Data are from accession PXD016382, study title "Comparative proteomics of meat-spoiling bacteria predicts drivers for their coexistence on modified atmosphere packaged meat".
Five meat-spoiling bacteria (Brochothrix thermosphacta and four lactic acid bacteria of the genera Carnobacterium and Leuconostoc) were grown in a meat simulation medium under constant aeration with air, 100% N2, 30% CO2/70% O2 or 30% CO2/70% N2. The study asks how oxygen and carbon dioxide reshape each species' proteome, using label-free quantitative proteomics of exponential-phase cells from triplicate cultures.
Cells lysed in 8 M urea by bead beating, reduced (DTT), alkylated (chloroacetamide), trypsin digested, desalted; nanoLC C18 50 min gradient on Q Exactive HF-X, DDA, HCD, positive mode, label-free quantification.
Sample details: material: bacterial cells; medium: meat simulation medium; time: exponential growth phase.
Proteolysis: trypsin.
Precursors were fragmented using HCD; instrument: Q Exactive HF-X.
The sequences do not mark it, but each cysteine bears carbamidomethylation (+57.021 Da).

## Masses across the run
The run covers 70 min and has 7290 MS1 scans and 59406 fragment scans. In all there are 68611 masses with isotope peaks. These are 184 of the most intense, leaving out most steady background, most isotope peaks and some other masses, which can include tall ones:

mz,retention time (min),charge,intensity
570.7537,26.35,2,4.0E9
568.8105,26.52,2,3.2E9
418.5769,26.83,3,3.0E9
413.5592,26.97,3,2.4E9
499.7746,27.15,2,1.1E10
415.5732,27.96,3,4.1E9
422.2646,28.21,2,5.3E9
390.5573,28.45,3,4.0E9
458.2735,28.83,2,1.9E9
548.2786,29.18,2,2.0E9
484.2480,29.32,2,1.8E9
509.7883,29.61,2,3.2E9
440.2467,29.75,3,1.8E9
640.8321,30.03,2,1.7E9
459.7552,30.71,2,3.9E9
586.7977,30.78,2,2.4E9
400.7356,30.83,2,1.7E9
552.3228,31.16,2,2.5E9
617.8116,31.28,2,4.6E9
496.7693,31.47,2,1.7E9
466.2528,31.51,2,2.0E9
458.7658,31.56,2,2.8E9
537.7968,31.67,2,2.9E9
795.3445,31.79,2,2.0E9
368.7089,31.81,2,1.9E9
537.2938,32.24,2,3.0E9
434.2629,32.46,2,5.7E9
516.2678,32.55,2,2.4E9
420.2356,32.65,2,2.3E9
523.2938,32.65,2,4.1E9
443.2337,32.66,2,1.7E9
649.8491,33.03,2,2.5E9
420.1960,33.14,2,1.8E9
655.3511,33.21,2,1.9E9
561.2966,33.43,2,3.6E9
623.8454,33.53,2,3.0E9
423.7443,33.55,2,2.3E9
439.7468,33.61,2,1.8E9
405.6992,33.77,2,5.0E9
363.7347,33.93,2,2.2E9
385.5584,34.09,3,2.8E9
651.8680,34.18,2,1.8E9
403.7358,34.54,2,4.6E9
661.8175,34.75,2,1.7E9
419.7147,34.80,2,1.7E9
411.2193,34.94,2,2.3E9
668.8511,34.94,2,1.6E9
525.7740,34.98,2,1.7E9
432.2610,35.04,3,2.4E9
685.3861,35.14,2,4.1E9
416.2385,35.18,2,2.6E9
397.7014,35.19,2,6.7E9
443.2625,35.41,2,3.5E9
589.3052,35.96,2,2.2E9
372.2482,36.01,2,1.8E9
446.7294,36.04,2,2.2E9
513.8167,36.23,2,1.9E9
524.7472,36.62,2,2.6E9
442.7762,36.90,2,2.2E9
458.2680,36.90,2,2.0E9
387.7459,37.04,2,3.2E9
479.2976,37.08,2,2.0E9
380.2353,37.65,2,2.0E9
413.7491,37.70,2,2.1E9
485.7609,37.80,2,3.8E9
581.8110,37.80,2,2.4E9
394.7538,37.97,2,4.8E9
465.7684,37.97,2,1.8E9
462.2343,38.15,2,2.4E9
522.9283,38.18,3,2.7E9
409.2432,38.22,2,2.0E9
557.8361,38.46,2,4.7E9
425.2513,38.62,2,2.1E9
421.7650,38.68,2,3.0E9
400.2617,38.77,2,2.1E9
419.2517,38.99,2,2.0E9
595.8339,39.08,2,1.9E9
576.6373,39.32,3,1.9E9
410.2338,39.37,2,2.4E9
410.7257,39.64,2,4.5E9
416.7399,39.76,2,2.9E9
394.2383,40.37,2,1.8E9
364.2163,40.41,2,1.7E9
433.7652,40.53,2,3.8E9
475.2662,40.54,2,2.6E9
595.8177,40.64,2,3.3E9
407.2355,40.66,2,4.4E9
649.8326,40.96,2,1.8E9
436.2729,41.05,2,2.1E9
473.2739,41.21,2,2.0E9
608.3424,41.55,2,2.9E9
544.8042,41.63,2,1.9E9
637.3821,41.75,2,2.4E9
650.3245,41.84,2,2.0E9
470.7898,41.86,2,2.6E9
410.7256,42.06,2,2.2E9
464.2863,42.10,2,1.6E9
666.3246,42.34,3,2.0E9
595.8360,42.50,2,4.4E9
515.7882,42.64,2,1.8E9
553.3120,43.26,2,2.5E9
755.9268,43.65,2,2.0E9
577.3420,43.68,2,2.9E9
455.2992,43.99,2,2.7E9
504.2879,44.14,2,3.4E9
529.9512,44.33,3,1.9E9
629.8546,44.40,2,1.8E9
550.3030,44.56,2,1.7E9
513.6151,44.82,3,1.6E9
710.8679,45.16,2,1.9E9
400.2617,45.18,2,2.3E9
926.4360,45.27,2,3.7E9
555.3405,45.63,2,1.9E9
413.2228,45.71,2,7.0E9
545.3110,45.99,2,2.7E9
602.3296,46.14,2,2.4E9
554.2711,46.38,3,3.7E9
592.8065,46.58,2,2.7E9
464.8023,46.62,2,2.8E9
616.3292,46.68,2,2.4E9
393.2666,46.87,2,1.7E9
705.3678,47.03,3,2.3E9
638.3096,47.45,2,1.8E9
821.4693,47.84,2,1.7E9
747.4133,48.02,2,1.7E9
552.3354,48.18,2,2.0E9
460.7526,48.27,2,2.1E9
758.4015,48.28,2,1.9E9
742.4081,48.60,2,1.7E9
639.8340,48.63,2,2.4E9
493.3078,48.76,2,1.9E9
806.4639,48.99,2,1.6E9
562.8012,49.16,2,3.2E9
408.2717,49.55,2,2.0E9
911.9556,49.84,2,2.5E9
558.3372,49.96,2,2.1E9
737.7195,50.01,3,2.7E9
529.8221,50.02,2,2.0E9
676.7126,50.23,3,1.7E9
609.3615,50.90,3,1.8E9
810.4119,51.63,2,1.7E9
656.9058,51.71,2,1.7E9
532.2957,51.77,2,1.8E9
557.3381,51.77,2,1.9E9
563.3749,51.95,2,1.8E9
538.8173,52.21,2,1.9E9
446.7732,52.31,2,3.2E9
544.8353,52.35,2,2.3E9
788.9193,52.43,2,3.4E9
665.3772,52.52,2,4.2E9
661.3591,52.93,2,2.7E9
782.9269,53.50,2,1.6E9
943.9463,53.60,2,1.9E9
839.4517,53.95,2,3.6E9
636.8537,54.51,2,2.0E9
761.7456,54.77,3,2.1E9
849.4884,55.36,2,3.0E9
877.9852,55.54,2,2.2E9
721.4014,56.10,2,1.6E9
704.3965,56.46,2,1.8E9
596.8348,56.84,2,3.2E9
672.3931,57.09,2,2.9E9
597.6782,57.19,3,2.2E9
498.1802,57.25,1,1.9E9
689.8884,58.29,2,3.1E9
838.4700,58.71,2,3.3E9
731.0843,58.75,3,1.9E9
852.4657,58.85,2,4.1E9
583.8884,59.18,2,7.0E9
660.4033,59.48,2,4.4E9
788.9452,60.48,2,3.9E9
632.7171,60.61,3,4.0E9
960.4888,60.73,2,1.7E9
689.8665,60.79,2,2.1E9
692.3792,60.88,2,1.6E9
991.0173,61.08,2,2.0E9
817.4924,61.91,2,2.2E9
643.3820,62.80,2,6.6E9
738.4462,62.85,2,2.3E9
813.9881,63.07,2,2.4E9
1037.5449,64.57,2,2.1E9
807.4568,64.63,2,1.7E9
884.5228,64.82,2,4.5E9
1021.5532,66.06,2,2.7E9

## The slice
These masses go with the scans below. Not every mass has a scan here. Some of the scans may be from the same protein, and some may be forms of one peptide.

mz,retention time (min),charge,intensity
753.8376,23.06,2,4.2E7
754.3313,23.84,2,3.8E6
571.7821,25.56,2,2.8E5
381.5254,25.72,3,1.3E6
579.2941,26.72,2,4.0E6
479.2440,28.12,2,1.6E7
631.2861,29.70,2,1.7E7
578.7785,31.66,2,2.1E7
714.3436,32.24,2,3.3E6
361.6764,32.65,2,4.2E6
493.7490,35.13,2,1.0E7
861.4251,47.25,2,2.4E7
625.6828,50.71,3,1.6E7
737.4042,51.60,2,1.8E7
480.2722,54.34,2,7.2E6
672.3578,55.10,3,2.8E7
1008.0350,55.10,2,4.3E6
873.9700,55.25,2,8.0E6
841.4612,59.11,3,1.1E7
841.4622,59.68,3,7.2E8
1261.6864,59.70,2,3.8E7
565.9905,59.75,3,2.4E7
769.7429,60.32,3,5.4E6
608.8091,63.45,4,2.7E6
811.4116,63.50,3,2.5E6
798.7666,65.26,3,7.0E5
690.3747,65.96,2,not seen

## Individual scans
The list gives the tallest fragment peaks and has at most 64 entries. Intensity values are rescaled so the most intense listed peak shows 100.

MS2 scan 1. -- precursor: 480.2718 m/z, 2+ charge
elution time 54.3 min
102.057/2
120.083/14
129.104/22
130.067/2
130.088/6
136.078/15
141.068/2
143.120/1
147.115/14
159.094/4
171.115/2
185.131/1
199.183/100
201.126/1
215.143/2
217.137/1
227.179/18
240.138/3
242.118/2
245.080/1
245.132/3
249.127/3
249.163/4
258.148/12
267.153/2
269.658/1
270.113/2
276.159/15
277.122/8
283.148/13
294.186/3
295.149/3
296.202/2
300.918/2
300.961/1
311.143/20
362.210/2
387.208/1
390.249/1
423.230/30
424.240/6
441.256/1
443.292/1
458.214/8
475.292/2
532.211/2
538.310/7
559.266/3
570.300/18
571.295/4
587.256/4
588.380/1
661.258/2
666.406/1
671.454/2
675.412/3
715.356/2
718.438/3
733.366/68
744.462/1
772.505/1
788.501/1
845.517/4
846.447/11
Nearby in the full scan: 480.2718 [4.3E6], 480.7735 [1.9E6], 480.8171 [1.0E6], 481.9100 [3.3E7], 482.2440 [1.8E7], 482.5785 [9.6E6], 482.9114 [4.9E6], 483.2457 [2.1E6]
Fragment assignments: 102.057 imm E | 120.083 imm F | 129.104 y1-H2O | 130.088 y1-NH3 | 136.078 imm Y | 147.115 y1 | 199.183 a2 | 227.179 b2 | 249.127 int FE-CO | 258.148 y2-H2O | 267.153 int FF-CO | 276.159 y2 | 277.122 int FE | 283.148 int YF-CO | 295.149 int FF | 311.143 int YF | 423.230 y3 | 458.214 int YFF | 570.300 y4 | 587.256 int YFFE | 715.356 y5-H2O | 733.366 y5 | 846.447 y6
Rank 1: LIYFFEK [99%]

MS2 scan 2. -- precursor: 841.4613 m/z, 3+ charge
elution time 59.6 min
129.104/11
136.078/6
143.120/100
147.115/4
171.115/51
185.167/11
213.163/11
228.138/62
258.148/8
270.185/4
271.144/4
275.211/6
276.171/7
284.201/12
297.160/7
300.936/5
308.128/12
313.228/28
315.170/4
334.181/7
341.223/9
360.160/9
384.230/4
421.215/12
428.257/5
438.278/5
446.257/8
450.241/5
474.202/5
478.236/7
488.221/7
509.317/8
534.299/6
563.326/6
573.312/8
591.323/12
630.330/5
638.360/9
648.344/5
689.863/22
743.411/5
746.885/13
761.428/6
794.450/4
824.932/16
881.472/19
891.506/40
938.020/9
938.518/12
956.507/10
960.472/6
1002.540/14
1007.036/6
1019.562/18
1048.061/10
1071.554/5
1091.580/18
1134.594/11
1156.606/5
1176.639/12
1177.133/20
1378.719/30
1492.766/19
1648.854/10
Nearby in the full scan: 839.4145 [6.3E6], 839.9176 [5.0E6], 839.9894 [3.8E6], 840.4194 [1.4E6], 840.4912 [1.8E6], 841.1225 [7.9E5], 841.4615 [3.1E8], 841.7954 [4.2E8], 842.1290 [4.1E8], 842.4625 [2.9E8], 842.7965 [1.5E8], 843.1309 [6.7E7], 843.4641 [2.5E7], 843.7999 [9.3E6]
Fragment assignments: 129.104 y1-H2O | 136.078 imm Y | 143.120 a2 | 147.115 y1 | 171.115 b2 | 228.138 b3 | 258.148 int GLS | 270.185 int VGL | 271.144 int GVN | 275.211 y2 | 284.201 int LLG | 308.128 int SGY | 313.228 a4 | 315.170 int GLSG | 334.181 int GYL | 341.223 b4 | 360.160 int PFD | 384.230 int LGVN | 421.215 int LSGY | 428.257 b5 | 438.278 y3 | 446.257 y8^2 | 474.202 int NPFD | 488.221 int PFDQ | 509.317 y4 | 630.330 b7-H2O | 638.360 y5 | 648.344 b7 | 689.863 y12^2 | 746.885 y13^2 | 761.428 b8 | 794.450 y7 | 824.932 y15^2 | 881.472 y16^2 | 891.506 y8 | 938.020 y17^2 | 938.518 y17^2 M+1 | 1002.540 y9-NH3 | 1019.562 y9 | 1048.061 y19^2 | 1091.580 y20^2 | 1134.594 y10 | 1176.639 y22^2 | 1177.133 y22^2 M+1 | 1378.719 y12 | 1492.766 y13 | 1648.854 y15
Rank 1: AVGLSGYLLGVNPFDQPGVEAYKK [99%]

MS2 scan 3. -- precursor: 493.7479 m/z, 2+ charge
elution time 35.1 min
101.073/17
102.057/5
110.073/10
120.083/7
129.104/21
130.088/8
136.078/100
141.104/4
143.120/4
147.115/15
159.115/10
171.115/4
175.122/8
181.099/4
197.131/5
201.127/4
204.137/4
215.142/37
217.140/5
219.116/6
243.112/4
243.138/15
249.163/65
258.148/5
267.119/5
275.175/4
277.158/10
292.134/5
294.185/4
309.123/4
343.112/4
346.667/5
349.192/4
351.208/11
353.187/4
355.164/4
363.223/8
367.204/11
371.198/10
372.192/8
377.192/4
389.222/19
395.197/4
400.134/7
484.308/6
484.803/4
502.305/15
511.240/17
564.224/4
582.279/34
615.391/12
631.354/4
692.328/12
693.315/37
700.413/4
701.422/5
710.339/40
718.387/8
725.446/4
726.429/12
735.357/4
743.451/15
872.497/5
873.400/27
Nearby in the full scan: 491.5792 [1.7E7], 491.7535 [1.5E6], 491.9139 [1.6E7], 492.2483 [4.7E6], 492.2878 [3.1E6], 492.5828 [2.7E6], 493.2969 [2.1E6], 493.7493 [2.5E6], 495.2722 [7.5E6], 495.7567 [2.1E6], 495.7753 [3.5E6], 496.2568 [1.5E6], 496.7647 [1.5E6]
Fragment assignments: 101.073 imm Q | 120.083 imm F | 129.104 y1-H2O | 130.088 y1-NH3 | 136.078 imm Y | 147.115 y1 | 249.163 a2 | 277.158 b2 | 292.134 int YQ | 294.185 y2 | 351.208 y3 | 511.240 y4 | 582.279 y5 | 693.315 b6 | 710.339 y6 | 873.400 y7
Rank 1: LYQACGFK [99%]

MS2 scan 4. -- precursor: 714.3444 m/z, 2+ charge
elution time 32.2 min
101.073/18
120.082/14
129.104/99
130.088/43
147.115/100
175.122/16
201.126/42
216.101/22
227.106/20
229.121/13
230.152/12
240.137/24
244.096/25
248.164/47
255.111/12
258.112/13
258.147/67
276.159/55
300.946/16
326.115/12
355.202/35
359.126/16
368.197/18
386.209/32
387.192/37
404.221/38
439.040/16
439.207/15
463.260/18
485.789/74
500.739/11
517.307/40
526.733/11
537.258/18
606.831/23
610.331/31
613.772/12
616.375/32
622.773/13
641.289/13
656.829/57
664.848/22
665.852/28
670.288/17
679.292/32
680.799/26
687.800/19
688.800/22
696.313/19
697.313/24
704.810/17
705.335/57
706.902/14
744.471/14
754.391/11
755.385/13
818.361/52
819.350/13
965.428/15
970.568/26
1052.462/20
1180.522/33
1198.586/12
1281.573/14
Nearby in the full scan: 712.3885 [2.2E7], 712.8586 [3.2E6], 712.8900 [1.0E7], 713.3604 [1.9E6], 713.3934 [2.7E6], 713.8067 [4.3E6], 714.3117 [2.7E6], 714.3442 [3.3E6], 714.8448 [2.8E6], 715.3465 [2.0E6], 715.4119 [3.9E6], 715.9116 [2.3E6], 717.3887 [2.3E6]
Fragment assignments: 101.073 imm Q | 120.082 imm F | 129.104 y1-H2O | 130.088 y1-NH3 | 147.115 y1 | 230.152 y2-H2O | 248.164 y2 | 255.111 b2-NH3 | 368.197 b3-NH3 | 463.260 y4 | 526.733 b9^2 | 610.331 y5 | 641.289 b11^2 | 656.829 y11^2 | 705.335 precursor-H2O^2 | 818.361 b7 | 965.428 b8 | 1052.462 b9 | 1180.522 b10 | 1281.573 b11
Rank 1: DRLTGCDFSQTK [99%]

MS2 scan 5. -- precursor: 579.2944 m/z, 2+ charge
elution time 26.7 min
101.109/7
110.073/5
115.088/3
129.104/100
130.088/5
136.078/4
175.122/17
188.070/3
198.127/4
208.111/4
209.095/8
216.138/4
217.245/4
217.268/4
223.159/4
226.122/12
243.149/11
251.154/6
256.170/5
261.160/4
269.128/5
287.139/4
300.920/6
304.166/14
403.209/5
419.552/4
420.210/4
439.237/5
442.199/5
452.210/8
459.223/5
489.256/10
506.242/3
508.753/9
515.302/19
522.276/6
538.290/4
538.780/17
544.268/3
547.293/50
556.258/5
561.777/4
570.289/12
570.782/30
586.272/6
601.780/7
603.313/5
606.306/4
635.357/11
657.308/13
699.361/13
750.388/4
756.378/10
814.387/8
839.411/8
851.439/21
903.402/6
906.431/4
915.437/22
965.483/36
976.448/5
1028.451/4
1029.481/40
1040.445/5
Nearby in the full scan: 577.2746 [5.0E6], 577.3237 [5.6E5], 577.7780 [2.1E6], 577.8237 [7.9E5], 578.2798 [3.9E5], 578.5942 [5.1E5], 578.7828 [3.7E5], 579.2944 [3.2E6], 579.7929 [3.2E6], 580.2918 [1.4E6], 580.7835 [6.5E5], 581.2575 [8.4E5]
Fragment assignments: 101.109 a1 | 136.078 imm Y | 175.122 y1 | 226.122 b2-NH3 | 243.149 b2 | 439.237 y3 | 442.199 b4-NH3 | 459.223 b4 | 506.242 y8-H2O^2 | 522.276 y4-CH4SO | 547.293 precursor-CH4SO^2 | 570.289 precursor-H2O^2 | 570.782 precursor-NH3^2 | 586.272 y4 | 635.357 y5-CH4SO | 699.361 y5 | 750.388 y6-CH4SO | 814.387 y6 | 851.439 y7-CH4SO | 915.437 y7 | 965.483 y8-CH4SO | 1029.481 y8
Rank 1: KNTDLM[Oxidation]TYR [99%]
Probably mixed in: AAIM[Oxidation]VTHDER (2+, m/z 579.79): 256.170 b3 | 304.166 y2 | 403.209 b4 | 556.258 y4 | 657.308 y5 | 756.378 y6

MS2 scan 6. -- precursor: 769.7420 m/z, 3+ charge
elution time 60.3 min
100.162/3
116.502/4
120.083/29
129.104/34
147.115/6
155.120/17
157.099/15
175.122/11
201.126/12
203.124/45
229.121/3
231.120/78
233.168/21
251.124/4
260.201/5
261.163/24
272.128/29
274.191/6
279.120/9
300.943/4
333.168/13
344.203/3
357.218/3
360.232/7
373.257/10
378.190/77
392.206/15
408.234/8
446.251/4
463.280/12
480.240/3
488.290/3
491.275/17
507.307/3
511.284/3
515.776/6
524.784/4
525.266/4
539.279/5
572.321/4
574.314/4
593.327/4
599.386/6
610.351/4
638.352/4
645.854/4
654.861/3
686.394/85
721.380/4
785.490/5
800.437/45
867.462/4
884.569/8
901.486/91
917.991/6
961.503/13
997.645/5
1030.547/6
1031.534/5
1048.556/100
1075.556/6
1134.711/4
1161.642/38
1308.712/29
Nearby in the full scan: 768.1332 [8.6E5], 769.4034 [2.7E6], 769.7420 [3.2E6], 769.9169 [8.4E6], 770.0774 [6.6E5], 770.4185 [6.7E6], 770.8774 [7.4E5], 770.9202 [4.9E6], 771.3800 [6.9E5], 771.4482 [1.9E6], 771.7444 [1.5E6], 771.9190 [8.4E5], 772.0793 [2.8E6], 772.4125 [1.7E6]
Fragment assignments: 120.083 imm F | 129.104 a2 | 147.115 y1 | 157.099 b2 | 260.201 y2 | 272.128 b3 | 599.386 y5 | 785.490 y7 | 867.462 y14^2 | 917.991 y15^2 | 961.503 y16^2 | 997.645 y9 | 1075.556 y18^2 | 1134.711 y10
Rank 1: GVDLSTCEFYHIVVSPELLK isolated at M+1 [99%]

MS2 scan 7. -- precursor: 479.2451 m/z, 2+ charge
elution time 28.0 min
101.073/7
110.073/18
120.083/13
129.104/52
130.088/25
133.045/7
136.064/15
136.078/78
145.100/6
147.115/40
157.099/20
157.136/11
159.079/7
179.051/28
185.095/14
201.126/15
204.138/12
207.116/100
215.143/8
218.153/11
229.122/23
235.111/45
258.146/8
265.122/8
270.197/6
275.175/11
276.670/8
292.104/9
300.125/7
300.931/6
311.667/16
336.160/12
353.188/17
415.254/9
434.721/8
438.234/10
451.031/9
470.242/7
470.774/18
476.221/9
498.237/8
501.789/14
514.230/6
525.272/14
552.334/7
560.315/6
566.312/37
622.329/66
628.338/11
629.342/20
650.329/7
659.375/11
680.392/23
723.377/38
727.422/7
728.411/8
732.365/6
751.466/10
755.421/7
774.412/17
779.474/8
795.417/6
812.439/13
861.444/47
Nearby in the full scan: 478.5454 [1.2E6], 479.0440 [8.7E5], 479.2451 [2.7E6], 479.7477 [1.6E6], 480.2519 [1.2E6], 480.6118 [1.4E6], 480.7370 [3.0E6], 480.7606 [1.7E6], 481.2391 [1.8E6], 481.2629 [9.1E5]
Fragment assignments: 101.073 imm Q | 129.104 y1-H2O | 130.088 y1-NH3 | 136.078 imm Y | 147.115 y1 | 157.099 int PS-CO | 185.095 int PS | 207.116 a2 | 235.111 b2 | 258.146 y2-NH3 | 265.122 int YT | 275.175 y2 | 311.667 y5^2 | 336.160 b3 | 353.188 y6-H2O^2 | 434.721 y7-H2O^2 | 470.242 precursor-H2O^2 | 476.221 int PSYQ | 525.272 y4 | 622.329 y5 | 723.377 y6
Rank 1: AYTPSYQK [99%]

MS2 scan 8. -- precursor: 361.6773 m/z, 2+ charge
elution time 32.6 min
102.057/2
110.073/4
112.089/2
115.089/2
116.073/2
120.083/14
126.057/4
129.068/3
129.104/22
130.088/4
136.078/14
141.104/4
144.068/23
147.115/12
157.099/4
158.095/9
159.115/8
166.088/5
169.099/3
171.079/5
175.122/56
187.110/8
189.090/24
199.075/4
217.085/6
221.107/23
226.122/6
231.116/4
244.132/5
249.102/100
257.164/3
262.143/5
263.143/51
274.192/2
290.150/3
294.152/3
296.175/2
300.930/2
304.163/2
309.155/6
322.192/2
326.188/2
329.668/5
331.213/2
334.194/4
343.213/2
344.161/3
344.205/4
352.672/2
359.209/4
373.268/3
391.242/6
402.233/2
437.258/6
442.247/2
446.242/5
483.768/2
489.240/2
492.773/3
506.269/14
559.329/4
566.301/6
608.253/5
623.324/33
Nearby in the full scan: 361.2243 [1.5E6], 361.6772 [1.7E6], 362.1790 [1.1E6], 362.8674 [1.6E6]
Fragment assignments: none made
Rank 1: not identified

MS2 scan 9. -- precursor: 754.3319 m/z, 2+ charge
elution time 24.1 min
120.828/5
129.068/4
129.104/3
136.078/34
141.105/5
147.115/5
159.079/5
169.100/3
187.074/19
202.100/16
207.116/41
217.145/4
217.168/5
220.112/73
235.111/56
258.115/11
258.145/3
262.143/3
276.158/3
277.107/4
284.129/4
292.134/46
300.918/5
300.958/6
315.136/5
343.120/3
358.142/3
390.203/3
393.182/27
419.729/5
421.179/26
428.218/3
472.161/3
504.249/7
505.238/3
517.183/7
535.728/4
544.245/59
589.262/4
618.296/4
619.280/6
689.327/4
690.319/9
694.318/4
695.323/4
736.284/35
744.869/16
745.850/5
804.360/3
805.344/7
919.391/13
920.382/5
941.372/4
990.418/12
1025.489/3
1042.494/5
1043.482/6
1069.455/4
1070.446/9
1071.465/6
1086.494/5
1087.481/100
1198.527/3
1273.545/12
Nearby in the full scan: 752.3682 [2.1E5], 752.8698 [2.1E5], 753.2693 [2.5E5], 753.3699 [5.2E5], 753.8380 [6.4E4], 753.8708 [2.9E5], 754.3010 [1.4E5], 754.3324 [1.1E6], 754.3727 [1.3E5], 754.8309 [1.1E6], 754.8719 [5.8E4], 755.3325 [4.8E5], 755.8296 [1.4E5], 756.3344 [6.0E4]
Fragment assignments: 129.068 int AG | 129.104 y1-H2O | 136.078 imm Y | 141.105 int PA-CO | 147.115 y1 | 159.079 int GE-CO | 169.100 int PA | 187.074 int GE | 207.116 a2 | 235.111 b2 | 258.145 y2-H2O | 276.158 y2 | 284.129 int GEP | 292.134 b3 | 358.142 int NNE | 390.203 y3 | 393.182 a4 | 421.179 b4 | 504.249 y4 | 535.728 y10-NH3^2 | 544.245 y10^2 | 589.262 b6 | 619.280 y5 | 690.319 y6 | 805.344 y7 | 919.391 y8 | 990.418 y9 | 1070.446 y10-NH3 | 1087.481 y10 | 1198.527 y11-H2O | 1273.545 y12
Rank 1: YAGEPANDAN[Deamidated]NNEK [80%] or YAGEPANDANN[Deamidated]NEK [10%] or YAGEPAN[Deamidated]DANNNEK [5%]

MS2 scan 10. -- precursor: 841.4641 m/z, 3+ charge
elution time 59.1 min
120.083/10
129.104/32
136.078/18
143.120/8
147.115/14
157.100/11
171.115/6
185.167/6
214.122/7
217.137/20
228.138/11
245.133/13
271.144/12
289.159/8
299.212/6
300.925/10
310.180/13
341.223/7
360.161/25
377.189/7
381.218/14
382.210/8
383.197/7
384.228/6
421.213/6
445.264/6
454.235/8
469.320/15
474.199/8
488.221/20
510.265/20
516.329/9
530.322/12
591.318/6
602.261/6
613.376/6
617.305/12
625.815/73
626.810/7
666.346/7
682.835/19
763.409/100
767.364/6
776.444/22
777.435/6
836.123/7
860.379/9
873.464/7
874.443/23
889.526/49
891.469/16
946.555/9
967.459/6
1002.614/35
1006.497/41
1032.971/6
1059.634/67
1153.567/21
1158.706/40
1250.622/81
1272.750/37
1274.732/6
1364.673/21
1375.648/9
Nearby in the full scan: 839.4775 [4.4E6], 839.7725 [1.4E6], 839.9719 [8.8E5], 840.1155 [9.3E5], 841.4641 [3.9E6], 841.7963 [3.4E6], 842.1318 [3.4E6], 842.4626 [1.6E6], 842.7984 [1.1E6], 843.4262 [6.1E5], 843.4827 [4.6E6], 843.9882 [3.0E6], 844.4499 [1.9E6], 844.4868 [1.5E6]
Fragment assignments: 120.083 imm F | 129.104 y1-H2O | 136.078 imm Y | 143.120 int AV-CO | 147.115 y1 | 157.100 int VG | 171.115 int AV | 214.122 int VN | 217.137 int PF-CO | 228.138 int AVG | 245.133 int PF | 271.144 int GVN | 299.212 b3 | 310.180 y2 | 341.223 int AVGL | 360.161 int PFD | 381.218 y3 | 382.210 y7^2 | 383.197 int PGVE | 384.228 int LGVN | 421.213 int LSGY | 445.264 b9^2 | 454.235 int PGVEA | 469.320 b5 | 488.221 int PFDQ | 510.265 y4 | 530.322 b11^2 | 591.318 y5-H2O | 613.376 b7 | 617.305 y11-NH3^2 | 625.815 y11^2 | 682.835 y12^2 | 763.409 y7 | 776.444 b8 | 873.464 y8-H2O | 874.443 y8-NH3 | 889.526 b9 | 891.469 y8 | 1002.614 b10 | 1006.497 y9 | 1059.634 b11 | 1153.567 y10 | 1158.706 b12 | 1250.622 y11 | 1272.750 b13 | 1364.673 y12
Rank 1: KAVGLSGYLLGVNPFDQPGVEAYK [99%]

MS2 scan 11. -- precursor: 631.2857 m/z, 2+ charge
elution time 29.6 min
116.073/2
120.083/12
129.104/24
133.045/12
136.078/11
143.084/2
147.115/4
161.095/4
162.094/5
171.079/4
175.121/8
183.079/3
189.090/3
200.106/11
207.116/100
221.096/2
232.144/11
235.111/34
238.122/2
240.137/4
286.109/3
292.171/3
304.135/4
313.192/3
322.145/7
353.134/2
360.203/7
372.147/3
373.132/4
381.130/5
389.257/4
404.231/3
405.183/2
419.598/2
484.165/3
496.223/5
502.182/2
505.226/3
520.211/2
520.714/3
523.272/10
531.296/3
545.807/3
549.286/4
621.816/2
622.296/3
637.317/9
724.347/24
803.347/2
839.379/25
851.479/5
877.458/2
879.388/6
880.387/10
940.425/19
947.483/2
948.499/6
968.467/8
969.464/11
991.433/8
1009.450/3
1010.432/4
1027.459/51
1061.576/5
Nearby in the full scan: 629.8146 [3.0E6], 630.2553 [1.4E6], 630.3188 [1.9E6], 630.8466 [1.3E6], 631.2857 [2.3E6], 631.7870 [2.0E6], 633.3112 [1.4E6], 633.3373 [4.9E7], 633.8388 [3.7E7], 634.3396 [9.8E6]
Fragment assignments: 120.083 imm F | 136.078 imm Y | 161.095 int ST-CO | 171.079 int ST-H2O | 175.121 y1 | 189.090 int ST | 207.116 a2 | 232.144 y2 | 235.111 b2 | 304.135 b3-H2O | 322.145 b3 | 360.203 y3 | 405.183 b4-H2O | 505.226 y9-H2O^2 | 520.211 b5-H2O | 523.272 y4 | 637.317 y5 | 724.347 y6 | 839.379 y7 | 940.425 y8 | 1009.450 y9-H2O | 1010.432 y9-NH3 | 1027.459 y9
Rank 1: SFSTDSNYQGR [99%]

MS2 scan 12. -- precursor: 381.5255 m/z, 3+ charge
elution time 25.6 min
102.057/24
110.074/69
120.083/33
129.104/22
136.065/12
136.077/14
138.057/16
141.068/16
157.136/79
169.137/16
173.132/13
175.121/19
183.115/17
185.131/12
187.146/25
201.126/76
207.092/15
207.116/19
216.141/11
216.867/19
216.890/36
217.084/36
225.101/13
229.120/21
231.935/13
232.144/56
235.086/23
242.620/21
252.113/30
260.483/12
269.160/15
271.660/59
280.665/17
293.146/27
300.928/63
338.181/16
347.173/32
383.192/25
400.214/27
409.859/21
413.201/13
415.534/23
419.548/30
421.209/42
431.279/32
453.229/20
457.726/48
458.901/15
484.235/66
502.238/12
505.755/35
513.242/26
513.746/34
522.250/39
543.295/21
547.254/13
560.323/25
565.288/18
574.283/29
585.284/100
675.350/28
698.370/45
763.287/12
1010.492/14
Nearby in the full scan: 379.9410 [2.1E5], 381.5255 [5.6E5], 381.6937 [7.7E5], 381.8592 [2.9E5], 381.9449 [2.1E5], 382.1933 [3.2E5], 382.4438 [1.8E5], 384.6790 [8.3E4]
Fragment assignments: 102.057 imm E | 110.074 imm H | 175.121 y1 | 201.126 a2 | 229.120 b2 | 232.144 y2 | 242.620 y4^2 | 293.146 y5^2 | 347.173 y3 | 400.214 y7^2 | 457.726 y8^2 | 484.235 y4 | 513.242 y9-H2O^2 | 522.250 y9^2 | 585.284 y5 | 698.370 y6
Rank 1: VEDTLTHDGR [99%]

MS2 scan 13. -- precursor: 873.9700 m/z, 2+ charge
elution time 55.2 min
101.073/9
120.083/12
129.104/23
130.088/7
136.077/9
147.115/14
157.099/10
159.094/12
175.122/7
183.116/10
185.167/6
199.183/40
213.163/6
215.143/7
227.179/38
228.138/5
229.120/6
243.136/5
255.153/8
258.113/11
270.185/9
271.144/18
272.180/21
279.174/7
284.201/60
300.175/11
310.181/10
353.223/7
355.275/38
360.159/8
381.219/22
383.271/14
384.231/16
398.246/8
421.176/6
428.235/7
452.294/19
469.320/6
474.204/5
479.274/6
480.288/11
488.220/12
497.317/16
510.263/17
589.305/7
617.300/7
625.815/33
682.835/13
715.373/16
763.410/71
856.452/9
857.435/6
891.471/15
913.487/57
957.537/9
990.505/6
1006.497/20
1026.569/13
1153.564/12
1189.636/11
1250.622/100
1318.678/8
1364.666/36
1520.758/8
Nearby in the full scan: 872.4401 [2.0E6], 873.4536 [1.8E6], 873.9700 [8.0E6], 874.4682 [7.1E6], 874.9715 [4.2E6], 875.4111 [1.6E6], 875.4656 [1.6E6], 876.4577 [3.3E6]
Against scan 10, this peptide measures about 775.45 Da lighter. Shared peaks include that scan's y7, y8, y9, y10, y11, y11^2, y12 and y12^2. Moved by the same mass: that scan's b12 to 383.271 (b4 here), b13 to 497.317 (b5 here).
Fragment assignments: 101.073 imm Q | 120.083 imm F | 129.104 y1-H2O | 130.088 y1-NH3 | 136.077 imm Y | 147.115 y1 | 157.099 int GV | 199.183 a2 | 227.179 b2 | 229.120 int VE | 270.185 int LGV | 271.144 int GVN | 284.201 b3 | 310.181 y2 | 355.275 a4 | 360.159 int PFD | 381.219 y3 | 383.271 b4 | 384.231 int LGVN | 469.320 a5 | 474.204 int NPFD | 480.288 b5-NH3 | 488.220 int PFDQ | 497.317 b5 | 510.263 y4 | 617.300 y11-NH3^2 | 625.815 y11^2 | 682.835 y12^2 | 763.410 y7 | 891.471 y8 | 1006.497 y9 | 1153.564 y10 | 1250.622 y11 | 1364.666 y12 | 1520.758 y14
Rank 1: LLGVNPFDQPGVEAYK [99%]

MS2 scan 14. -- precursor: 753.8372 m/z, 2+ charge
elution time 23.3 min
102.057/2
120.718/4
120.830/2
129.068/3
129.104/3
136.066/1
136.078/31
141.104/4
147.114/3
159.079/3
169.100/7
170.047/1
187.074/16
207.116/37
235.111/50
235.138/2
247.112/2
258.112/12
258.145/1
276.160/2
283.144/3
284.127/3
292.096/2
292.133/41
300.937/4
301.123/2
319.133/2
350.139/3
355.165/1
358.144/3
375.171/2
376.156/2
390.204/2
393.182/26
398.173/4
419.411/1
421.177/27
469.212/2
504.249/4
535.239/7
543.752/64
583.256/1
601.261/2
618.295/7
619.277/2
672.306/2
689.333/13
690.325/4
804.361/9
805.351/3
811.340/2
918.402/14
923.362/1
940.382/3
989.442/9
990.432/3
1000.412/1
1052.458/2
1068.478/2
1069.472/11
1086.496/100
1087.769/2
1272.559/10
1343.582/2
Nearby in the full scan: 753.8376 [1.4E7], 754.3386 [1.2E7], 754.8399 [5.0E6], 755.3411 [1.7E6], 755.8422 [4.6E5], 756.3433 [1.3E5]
Fragment assignments: 102.057 imm E | 129.068 int AG | 129.104 y1-H2O | 136.078 imm Y | 141.104 int PA-CO | 147.114 y1 | 159.079 int GE-CO | 169.100 int PA | 187.074 int GE | 207.116 a2 | 235.111 b2 | 258.112 int AGE | 276.160 y2 | 283.144 int PAN | 284.127 int GEP | 292.133 b3 | 355.165 int AGEP | 390.204 y3 | 393.182 a4 | 398.173 int PAND | 421.177 b4 | 469.212 int PANDA | 504.249 y4 | 535.239 y10-NH3^2 | 543.752 y10^2 | 583.256 int PANDAN | 601.261 y5-NH3 | 618.295 y5 | 672.306 y13^2 | 689.333 y6 | 804.361 y7 | 918.402 y8 | 989.442 y9 | 1068.478 y10-H2O | 1069.472 y10-NH3 | 1086.496 y10 | 1272.559 y12
Rank 1: YAGEPANDANNNEK [99%]

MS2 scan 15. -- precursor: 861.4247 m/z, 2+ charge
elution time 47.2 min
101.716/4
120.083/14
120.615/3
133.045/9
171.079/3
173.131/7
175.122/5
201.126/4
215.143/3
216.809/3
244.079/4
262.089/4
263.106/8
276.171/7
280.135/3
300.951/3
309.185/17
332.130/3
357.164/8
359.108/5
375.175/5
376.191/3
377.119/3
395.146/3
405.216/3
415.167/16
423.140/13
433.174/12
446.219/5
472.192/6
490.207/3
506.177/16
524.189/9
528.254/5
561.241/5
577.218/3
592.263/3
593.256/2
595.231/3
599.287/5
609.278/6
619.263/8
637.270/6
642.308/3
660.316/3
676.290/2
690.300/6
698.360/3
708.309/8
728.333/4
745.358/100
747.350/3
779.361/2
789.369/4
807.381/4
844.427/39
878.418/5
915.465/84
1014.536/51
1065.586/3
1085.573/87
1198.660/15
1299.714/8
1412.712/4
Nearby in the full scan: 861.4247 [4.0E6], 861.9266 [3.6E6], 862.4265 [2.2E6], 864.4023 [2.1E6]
Fragment assignments: 120.083 imm F | 133.045 imm C(cam) | 175.122 y1 | 215.143 int TI | 244.079 int CT-H2O | 262.089 int CT | 263.106 b2 | 276.171 y2 | 357.164 int CTI-H2O | 359.108 int DCT-H2O | 375.175 int CTI | 377.119 int DCT | 395.146 a3 | 405.216 y3 | 423.140 b3 | 506.177 b4-H2O | 524.189 b4 | 609.278 a5 | 619.263 b5-H2O | 637.270 b5 | 690.300 b6-H2O | 708.309 b6 | 728.333 y6-NH3 | 745.358 y6 | 789.369 b7-H2O | 807.381 b7 | 844.427 y7 | 878.418 b8 | 915.465 y8 | 1014.536 y9 | 1085.573 y10 | 1198.660 y11 | 1299.714 y12
Rank 1: FDCTIAVAVPNEETR [99%]

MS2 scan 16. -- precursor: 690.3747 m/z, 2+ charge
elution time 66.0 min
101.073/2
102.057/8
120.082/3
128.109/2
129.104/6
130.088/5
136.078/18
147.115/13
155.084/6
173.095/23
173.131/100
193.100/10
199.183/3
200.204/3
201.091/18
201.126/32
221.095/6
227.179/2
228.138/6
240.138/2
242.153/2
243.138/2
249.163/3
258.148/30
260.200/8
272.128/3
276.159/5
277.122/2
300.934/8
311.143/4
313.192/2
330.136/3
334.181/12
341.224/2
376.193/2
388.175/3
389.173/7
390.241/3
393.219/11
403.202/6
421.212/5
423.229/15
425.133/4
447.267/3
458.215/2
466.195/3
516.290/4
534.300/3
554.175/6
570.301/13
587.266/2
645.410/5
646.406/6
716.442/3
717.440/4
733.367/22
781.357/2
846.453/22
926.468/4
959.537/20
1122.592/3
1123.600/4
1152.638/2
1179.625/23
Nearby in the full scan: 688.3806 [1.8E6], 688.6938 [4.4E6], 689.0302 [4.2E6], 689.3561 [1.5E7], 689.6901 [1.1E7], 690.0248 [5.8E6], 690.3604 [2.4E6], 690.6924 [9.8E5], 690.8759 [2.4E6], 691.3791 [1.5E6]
Compared with scan 1, this peptide measures about 420.21 Da heavier. Shared peaks include scan 1's y1, y2, y3, y4, y5 and y6.
Fragment assignments: 102.057 imm E | 120.082 imm F | 129.104 y1-H2O | 130.088 y1-NH3 | 136.078 imm Y | 147.115 y1 | 173.131 a2 | 193.100 int GY-CO | 199.183 int LI-CO | 201.126 b2 | 221.095 int GY | 227.179 int LI | 240.138 b3-H2O | 258.148 b3 | 276.159 y2 | 277.122 int FE | 311.143 int YF | 334.181 int LGY | 390.241 int YLI | 393.219 a4 | 403.202 b4-H2O | 421.212 b4 | 423.229 y3 | 447.267 int LGYL | 458.215 int YFF | 516.290 b5-H2O | 534.300 b5 | 570.301 y4 | 733.367 y5 | 846.453 y6 | 959.537 y7 | 1179.625 y9
Rank 1: SLGYLIYFFEK [99%]

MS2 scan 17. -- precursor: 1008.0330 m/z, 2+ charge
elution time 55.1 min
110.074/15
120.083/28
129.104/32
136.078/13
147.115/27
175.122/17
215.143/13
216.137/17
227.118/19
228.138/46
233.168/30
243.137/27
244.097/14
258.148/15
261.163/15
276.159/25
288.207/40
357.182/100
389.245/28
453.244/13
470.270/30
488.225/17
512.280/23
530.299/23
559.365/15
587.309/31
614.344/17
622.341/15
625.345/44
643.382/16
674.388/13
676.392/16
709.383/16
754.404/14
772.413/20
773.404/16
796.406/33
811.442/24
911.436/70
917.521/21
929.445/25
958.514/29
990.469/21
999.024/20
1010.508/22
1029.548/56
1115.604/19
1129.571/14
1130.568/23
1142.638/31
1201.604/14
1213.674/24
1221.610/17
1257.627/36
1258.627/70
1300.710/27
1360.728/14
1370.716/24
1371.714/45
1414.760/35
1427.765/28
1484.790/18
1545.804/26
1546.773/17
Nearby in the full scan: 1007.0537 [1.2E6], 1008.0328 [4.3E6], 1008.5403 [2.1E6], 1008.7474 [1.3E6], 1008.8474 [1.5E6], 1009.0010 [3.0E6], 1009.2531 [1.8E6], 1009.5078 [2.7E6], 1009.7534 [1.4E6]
Fragment assignments: 110.074 imm H | 120.083 imm F | 129.104 y1-H2O | 147.115 y1 | 228.138 b2 | 258.148 y2-H2O | 276.159 y2 | 357.182 b3 | 389.245 y3 | 453.244 b4-NH3 | 470.270 b4 | 488.225 int NELM | 674.388 y6 | 773.404 y14^2 | 811.442 y7 | 958.514 y8 | 999.024 precursor-H2O^2 | 1029.548 y9 | 1142.638 y10 | 1213.674 y11 | 1300.710 y12 | 1414.760 y13 | 1545.804 y14
Rank 1: LNELMNSAIAFHDAVIEK [99%]
Probably mixed in: LESSLIIGATVGEEGPGDLR (2+, m/z 1007.04): 175.122 y1 | 243.137 b2 | 288.207 y2 | 929.445 y9 | 1129.571 y11 | 1257.627 y13 | 1370.716 y14

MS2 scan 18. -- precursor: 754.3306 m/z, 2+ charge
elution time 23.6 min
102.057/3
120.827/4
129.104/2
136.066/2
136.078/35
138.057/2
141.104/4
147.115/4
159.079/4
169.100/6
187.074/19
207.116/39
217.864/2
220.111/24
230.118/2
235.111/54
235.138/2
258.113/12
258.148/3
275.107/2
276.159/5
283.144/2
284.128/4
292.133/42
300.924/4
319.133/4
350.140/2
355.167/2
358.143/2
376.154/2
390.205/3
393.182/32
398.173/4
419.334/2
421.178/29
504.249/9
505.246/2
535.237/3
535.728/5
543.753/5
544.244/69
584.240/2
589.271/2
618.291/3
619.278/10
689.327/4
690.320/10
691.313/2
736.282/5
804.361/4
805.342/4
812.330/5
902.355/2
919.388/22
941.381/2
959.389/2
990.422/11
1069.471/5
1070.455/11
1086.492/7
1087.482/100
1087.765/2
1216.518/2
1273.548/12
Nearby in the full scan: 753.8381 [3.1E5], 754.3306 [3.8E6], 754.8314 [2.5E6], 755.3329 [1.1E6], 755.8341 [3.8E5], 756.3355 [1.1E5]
Against scan 14, this peptide measures about 0.99 Da heavier. Recurring here: scan 14's b2, b3, b4, y1, y2, y3 and y4. Shifted by that mass: that scan's y5 to 619.278, y6 to 690.320, y7 to 805.342, y8 to 919.388, y9 to 990.422.
Fragment assignments: 102.057 imm E | 129.104 y1-H2O | 136.078 imm Y | 141.104 int PA-CO | 147.115 y1 | 159.079 int GE-CO | 169.100 int PA | 187.074 int GE | 207.116 a2 | 235.111 b2 | 258.113 int AGE | 258.148 y2-H2O | 276.159 y2 | 283.144 int PAN | 284.128 int GEP | 292.133 b3 | 355.167 int AGEP | 358.143 int NNE | 390.205 y3 | 393.182 a4 | 398.173 int PAND | 421.178 b4 | 504.249 y4 | 535.237 y10-H2O^2 | 535.728 y10-NH3^2 | 544.244 y10^2 | 584.240 int PANDAN[Deamidated] | 589.271 b6 | 619.278 y5 | 690.320 y6 | 805.342 y7 | 902.355 y8-NH3 | 919.388 y8 | 990.422 y9 | 1069.471 y10-H2O | 1070.455 y10-NH3 | 1087.482 y10 | 1216.518 y11 | 1273.548 y12
Rank 1: YAGEPANDAN[Deamidated]NNEK [80%] or YAGEPAN[Deamidated]DANNNEK [15%]

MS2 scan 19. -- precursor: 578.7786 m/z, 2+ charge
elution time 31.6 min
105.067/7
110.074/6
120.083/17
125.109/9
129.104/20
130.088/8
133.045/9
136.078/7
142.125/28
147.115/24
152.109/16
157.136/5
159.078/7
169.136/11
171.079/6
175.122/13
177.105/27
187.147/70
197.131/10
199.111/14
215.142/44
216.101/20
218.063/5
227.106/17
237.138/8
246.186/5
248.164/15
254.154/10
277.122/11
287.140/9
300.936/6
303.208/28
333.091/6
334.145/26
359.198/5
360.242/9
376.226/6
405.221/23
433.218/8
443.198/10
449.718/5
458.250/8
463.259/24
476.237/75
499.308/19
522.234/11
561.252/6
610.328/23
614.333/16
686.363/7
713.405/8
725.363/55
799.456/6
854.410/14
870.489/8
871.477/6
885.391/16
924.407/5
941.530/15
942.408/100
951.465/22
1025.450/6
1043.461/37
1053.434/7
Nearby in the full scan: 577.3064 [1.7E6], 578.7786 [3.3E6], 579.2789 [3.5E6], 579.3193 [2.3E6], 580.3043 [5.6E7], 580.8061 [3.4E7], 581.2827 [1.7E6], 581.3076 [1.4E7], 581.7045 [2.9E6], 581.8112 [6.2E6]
Relative to scan 4, this peptide measures about 271.13 Da lighter. The peaks in common include that scan's y1, y2, y4 and y5.
Fragment assignments: 120.083 imm F | 129.104 y1-H2O | 130.088 y1-NH3 | 133.045 imm C(cam) | 147.115 y1 | 159.078 int TG | 187.147 a2 | 197.131 b2-H2O | 215.142 b2 | 216.101 int SQ | 218.063 int GC | 248.164 y2 | 254.154 b3-H2O | 333.091 int GCD | 359.198 y3-NH3 | 376.226 y3 | 443.198 y7^2 | 463.259 y4 | 522.234 y9^2 | 610.328 y5 | 725.363 y6 | 885.391 y7 | 924.407 y8-H2O | 942.408 y8 | 1025.450 y9-H2O | 1043.461 y9
Rank 1: LTGCDFSQTK [99%]

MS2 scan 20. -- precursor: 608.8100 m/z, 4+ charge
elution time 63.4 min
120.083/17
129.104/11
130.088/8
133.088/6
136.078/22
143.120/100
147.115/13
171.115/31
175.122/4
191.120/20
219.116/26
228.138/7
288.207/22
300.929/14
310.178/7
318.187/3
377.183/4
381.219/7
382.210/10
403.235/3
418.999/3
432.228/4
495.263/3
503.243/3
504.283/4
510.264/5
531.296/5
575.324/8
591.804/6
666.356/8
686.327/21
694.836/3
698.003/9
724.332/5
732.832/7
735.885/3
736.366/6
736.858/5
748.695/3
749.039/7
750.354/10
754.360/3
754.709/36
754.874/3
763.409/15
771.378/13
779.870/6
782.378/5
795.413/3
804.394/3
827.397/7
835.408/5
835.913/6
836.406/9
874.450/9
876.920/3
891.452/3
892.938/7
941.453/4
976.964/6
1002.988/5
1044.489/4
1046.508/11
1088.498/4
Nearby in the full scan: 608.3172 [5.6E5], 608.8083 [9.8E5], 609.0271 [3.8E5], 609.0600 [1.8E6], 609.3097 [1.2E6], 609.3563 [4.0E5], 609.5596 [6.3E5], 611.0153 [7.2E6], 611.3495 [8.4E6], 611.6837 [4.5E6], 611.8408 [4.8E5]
Relative to scan 2, this peptide measures about 90.15 Da lighter. Recurring here: scan 2's b2, b3 and y1. Moved by the same mass, divided by the ion's charge: that scan's y16^2 to 836.406 (y15^2 here), y17^2 to 892.938 (y16^2 here), y19^2 to 1002.988 (y18^2 here), y20^2 to 1046.508 (y19^2 here).
Fragment assignments: 120.083 imm F | 129.104 y1-H2O | 130.088 y1-NH3 | 136.078 imm Y | 143.120 a2 | 147.115 y1 | 171.115 b2 | 228.138 b3 | 310.178 y2 | 381.219 y3 | 382.210 y7^2 | 510.264 y4 | 666.356 y6 | 763.409 y7 | 827.397 y15-H2O^2 | 836.406 y15^2 | 874.450 y8-NH3 | 892.938 y16^2 | 1002.988 y18^2 | 1046.508 y19^2
Rank 1: AVGLSGYLLGVNPFDQPGVEAYK, carrying a calcium ion in place of two protons (+37.947 Da) at an undetermined site [90%]

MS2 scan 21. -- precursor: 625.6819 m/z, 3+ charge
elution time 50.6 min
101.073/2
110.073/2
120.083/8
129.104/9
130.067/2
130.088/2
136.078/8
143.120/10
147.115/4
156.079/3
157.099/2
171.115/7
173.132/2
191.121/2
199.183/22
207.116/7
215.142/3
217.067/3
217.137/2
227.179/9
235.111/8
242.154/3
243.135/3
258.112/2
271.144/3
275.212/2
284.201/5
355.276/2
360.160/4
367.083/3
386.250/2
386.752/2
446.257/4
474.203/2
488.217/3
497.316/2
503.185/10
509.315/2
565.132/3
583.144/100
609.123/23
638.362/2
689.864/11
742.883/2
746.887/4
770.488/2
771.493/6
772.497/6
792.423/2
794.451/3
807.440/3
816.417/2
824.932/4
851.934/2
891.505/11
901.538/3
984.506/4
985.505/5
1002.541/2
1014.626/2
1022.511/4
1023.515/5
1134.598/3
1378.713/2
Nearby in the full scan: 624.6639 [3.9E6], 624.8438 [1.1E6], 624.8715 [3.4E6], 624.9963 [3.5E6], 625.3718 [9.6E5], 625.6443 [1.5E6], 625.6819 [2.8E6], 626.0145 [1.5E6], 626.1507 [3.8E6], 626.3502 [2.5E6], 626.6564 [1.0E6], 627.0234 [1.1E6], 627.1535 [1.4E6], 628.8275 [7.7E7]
Relative to scan 13, this peptide measures about 128.10 Da heavier. The peaks in common include scan 13's b2, b3, b5 and y1. Shifted by that mass: scan 13's y3 to 509.315 (y4 here), y4 to 638.362 (y5 here), y7 to 891.505 (y8 here), y9 to 1134.598 (y10 here), y11 to 1378.713 (y12 here).
Fragment assignments: 101.073 imm Q | 120.083 imm F | 129.104 y1-H2O | 130.088 y1-NH3 | 136.078 imm Y | 147.115 y1 | 199.183 a2 | 227.179 b2 | 271.144 int GVN | 275.212 y2 | 284.201 b3 | 360.160 int PFD | 446.257 y8^2 | 474.203 int NPFD | 497.316 b5 | 509.315 y4 | 638.362 y5 | 689.864 y12^2 | 746.887 y13^2 | 794.451 y7 | 816.417 y15-NH3^2 | 824.932 y15^2 | 891.505 y8 | 1002.541 y9-NH3 | 1134.598 y10 | 1378.713 y12
Rank 1: LLGVNPFDQPGVEAYKK [99%]

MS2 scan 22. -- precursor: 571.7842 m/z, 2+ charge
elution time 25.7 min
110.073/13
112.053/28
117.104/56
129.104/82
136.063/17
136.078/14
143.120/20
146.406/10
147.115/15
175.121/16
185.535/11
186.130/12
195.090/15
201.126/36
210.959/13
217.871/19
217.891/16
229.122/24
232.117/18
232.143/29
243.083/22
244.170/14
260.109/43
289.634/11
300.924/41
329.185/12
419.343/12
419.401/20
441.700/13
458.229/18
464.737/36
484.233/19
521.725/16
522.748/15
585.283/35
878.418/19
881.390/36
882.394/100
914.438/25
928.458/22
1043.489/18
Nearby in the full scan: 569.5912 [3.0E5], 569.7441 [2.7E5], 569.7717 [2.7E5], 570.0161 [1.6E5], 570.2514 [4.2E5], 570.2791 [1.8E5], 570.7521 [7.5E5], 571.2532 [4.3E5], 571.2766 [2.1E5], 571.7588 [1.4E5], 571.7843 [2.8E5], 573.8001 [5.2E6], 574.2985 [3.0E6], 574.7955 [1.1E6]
Same neutral mass as scan 12, at another charge and at about the same time. Recurring here: scan 12's b2, y1, y2, y4 and y5.
Fragment assignments: 110.073 imm H | 175.121 y1 | 201.126 a2 | 229.122 b2 | 232.143 y2 | 484.233 y4 | 585.283 y5 | 914.438 y8 | 1043.489 y9
Rank 1: VEDTLTHDGR [99%]

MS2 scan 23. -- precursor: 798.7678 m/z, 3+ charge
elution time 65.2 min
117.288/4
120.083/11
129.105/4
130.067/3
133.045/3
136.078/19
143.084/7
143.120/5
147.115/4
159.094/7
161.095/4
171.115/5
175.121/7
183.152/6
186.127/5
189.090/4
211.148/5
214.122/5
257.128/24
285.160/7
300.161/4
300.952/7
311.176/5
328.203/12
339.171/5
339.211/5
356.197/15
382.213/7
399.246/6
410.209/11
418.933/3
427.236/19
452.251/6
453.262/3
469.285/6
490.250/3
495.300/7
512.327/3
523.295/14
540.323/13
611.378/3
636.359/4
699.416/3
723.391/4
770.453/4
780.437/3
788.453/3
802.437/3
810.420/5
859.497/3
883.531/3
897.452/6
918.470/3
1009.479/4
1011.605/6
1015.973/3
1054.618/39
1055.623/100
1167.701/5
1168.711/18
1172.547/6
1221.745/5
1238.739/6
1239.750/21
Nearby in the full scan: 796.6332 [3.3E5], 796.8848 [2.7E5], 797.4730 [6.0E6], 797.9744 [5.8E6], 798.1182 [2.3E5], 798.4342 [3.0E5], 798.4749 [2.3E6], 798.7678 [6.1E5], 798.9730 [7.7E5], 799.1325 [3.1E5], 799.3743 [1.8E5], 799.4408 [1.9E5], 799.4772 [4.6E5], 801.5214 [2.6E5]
Fragment assignments: 129.105 y1-H2O | 133.045 imm C(cam) | 136.078 imm Y | 147.115 y1 | 611.378 y10^2 | 699.416 y5 | 770.453 y6 | 883.531 y7 | 1009.479 b8 | 1011.605 y8 | 1172.547 b9 | 1221.745 y10
Rank 1: KYEIDSLCYPIQLAYLLYK isolated at M+1 [90%]

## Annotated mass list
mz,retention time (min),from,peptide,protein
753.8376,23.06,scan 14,YAGEPANDANNNEK,rdgB
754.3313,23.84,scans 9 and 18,YAGEPANDAN[Deamidated]NNEK (site uncertain),rdgB
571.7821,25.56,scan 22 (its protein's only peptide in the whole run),VEDTLTHDGR,Metal-independent alpha-mannosidase (A0A2X0QHU9) (rests on one peptide)
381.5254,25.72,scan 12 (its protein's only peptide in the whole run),VEDTLTHDGR,Metal-independent alpha-mannosidase (A0A2X0QHU9) (rests on one peptide)
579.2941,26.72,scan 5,KNTDLM[Oxidation]TYR,mrnC
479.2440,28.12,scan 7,AYTPSYQK,N-acetyltransferase (A0A291BWH0)
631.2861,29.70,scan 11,SFSTDSNYQGR,N-acetyltransferase (A0A291BWH0)
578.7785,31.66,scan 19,LTGCDFSQTK,Pentapeptide repeat-containing protein (A0A291KES3)
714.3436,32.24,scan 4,DRLTGCDFSQTK,Pentapeptide repeat-containing protein (A0A291KES3)
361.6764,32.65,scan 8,unlabelled,-
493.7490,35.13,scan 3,LYQACGFK,N-acetyltransferase (A0A291BWH0)
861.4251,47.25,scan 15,FDCTIAVAVPNEETR,rdgB
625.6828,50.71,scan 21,LLGVNPFDQPGVEAYKK,pgi
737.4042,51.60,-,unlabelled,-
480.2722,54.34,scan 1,LIYFFEK,pgi
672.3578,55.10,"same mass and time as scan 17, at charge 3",LNELMNSAIAFHDAVIEK,mrnC
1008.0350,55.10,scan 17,LNELMNSAIAFHDAVIEK,mrnC
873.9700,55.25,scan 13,LLGVNPFDQPGVEAYK,pgi
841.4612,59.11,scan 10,KAVGLSGYLLGVNPFDQPGVEAYK,pgi
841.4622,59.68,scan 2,AVGLSGYLLGVNPFDQPGVEAYKK,pgi
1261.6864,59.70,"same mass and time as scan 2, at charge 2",AVGLSGYLLGVNPFDQPGVEAYKK,pgi
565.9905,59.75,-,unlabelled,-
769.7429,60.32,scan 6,GVDLSTCEFYHIVVSPELLK isolated at M+1,Pentapeptide repeat-containing protein (A0A291KES3)
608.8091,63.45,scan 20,"AVGLSGYLLGVNPFDQPGVEAYK plus a calcium ion in place of two protons (+37.947 Da), site not determined",pgi
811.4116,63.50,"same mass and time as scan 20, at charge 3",AVGLSGYLLGVNPFDQPGVEAYK with a calcium ion in place of two protons (+37.947 Da); the site is not settled,pgi
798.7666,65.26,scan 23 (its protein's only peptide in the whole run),KYEIDSLCYPIQLAYLLYK isolated at M+1,Metal-independent alpha-mannosidase (A0A2X0QHU9) (rests on one peptide)
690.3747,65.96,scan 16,SLGYLIYFFEK,pgi

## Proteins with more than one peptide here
- Scans 1, 2, 10, 13, 16, 20 and 21: 7 peptides of Glucose-6-phosphate isomerase (pgi, A0A1D2LA04). These scans cover residues 392-426 of its 450 residues.
- Scans 3, 7 and 11: 3 peptides of N-acetyltransferase (CNY62_03565, A0A291BWH0). These scans cover residues 6-13, 81-91 and 129-136 of its 164 residues.
- Scans 4, 6 and 19: 3 peptides of Pentapeptide repeat-containing protein (CNY62_04520, A0A291KES3). These scans cover residues 157-168 and 171-190 of its 212 residues.
- Scans 5 and 17: 2 peptides of Mini-ribonuclease 3 (mrnC, A0A1D2JV83). These scans cover residues 86-94 and 115-132 of its 135 residues.
- Scans 9, 14, 15 and 18: 2 peptides of dITP/XTP pyrophosphatase (rdgB, A0A1D2L735). These scans cover residues 89-102 and 119-133 of its 202 residues.
- Scans 12, 22 and 23: 2 peptides of Metal-independent alpha-mannosidase (BTBSAS_20069, A0A2X0QHU9). These scans cover residues 132-150 and 193-202 of its 429 residues.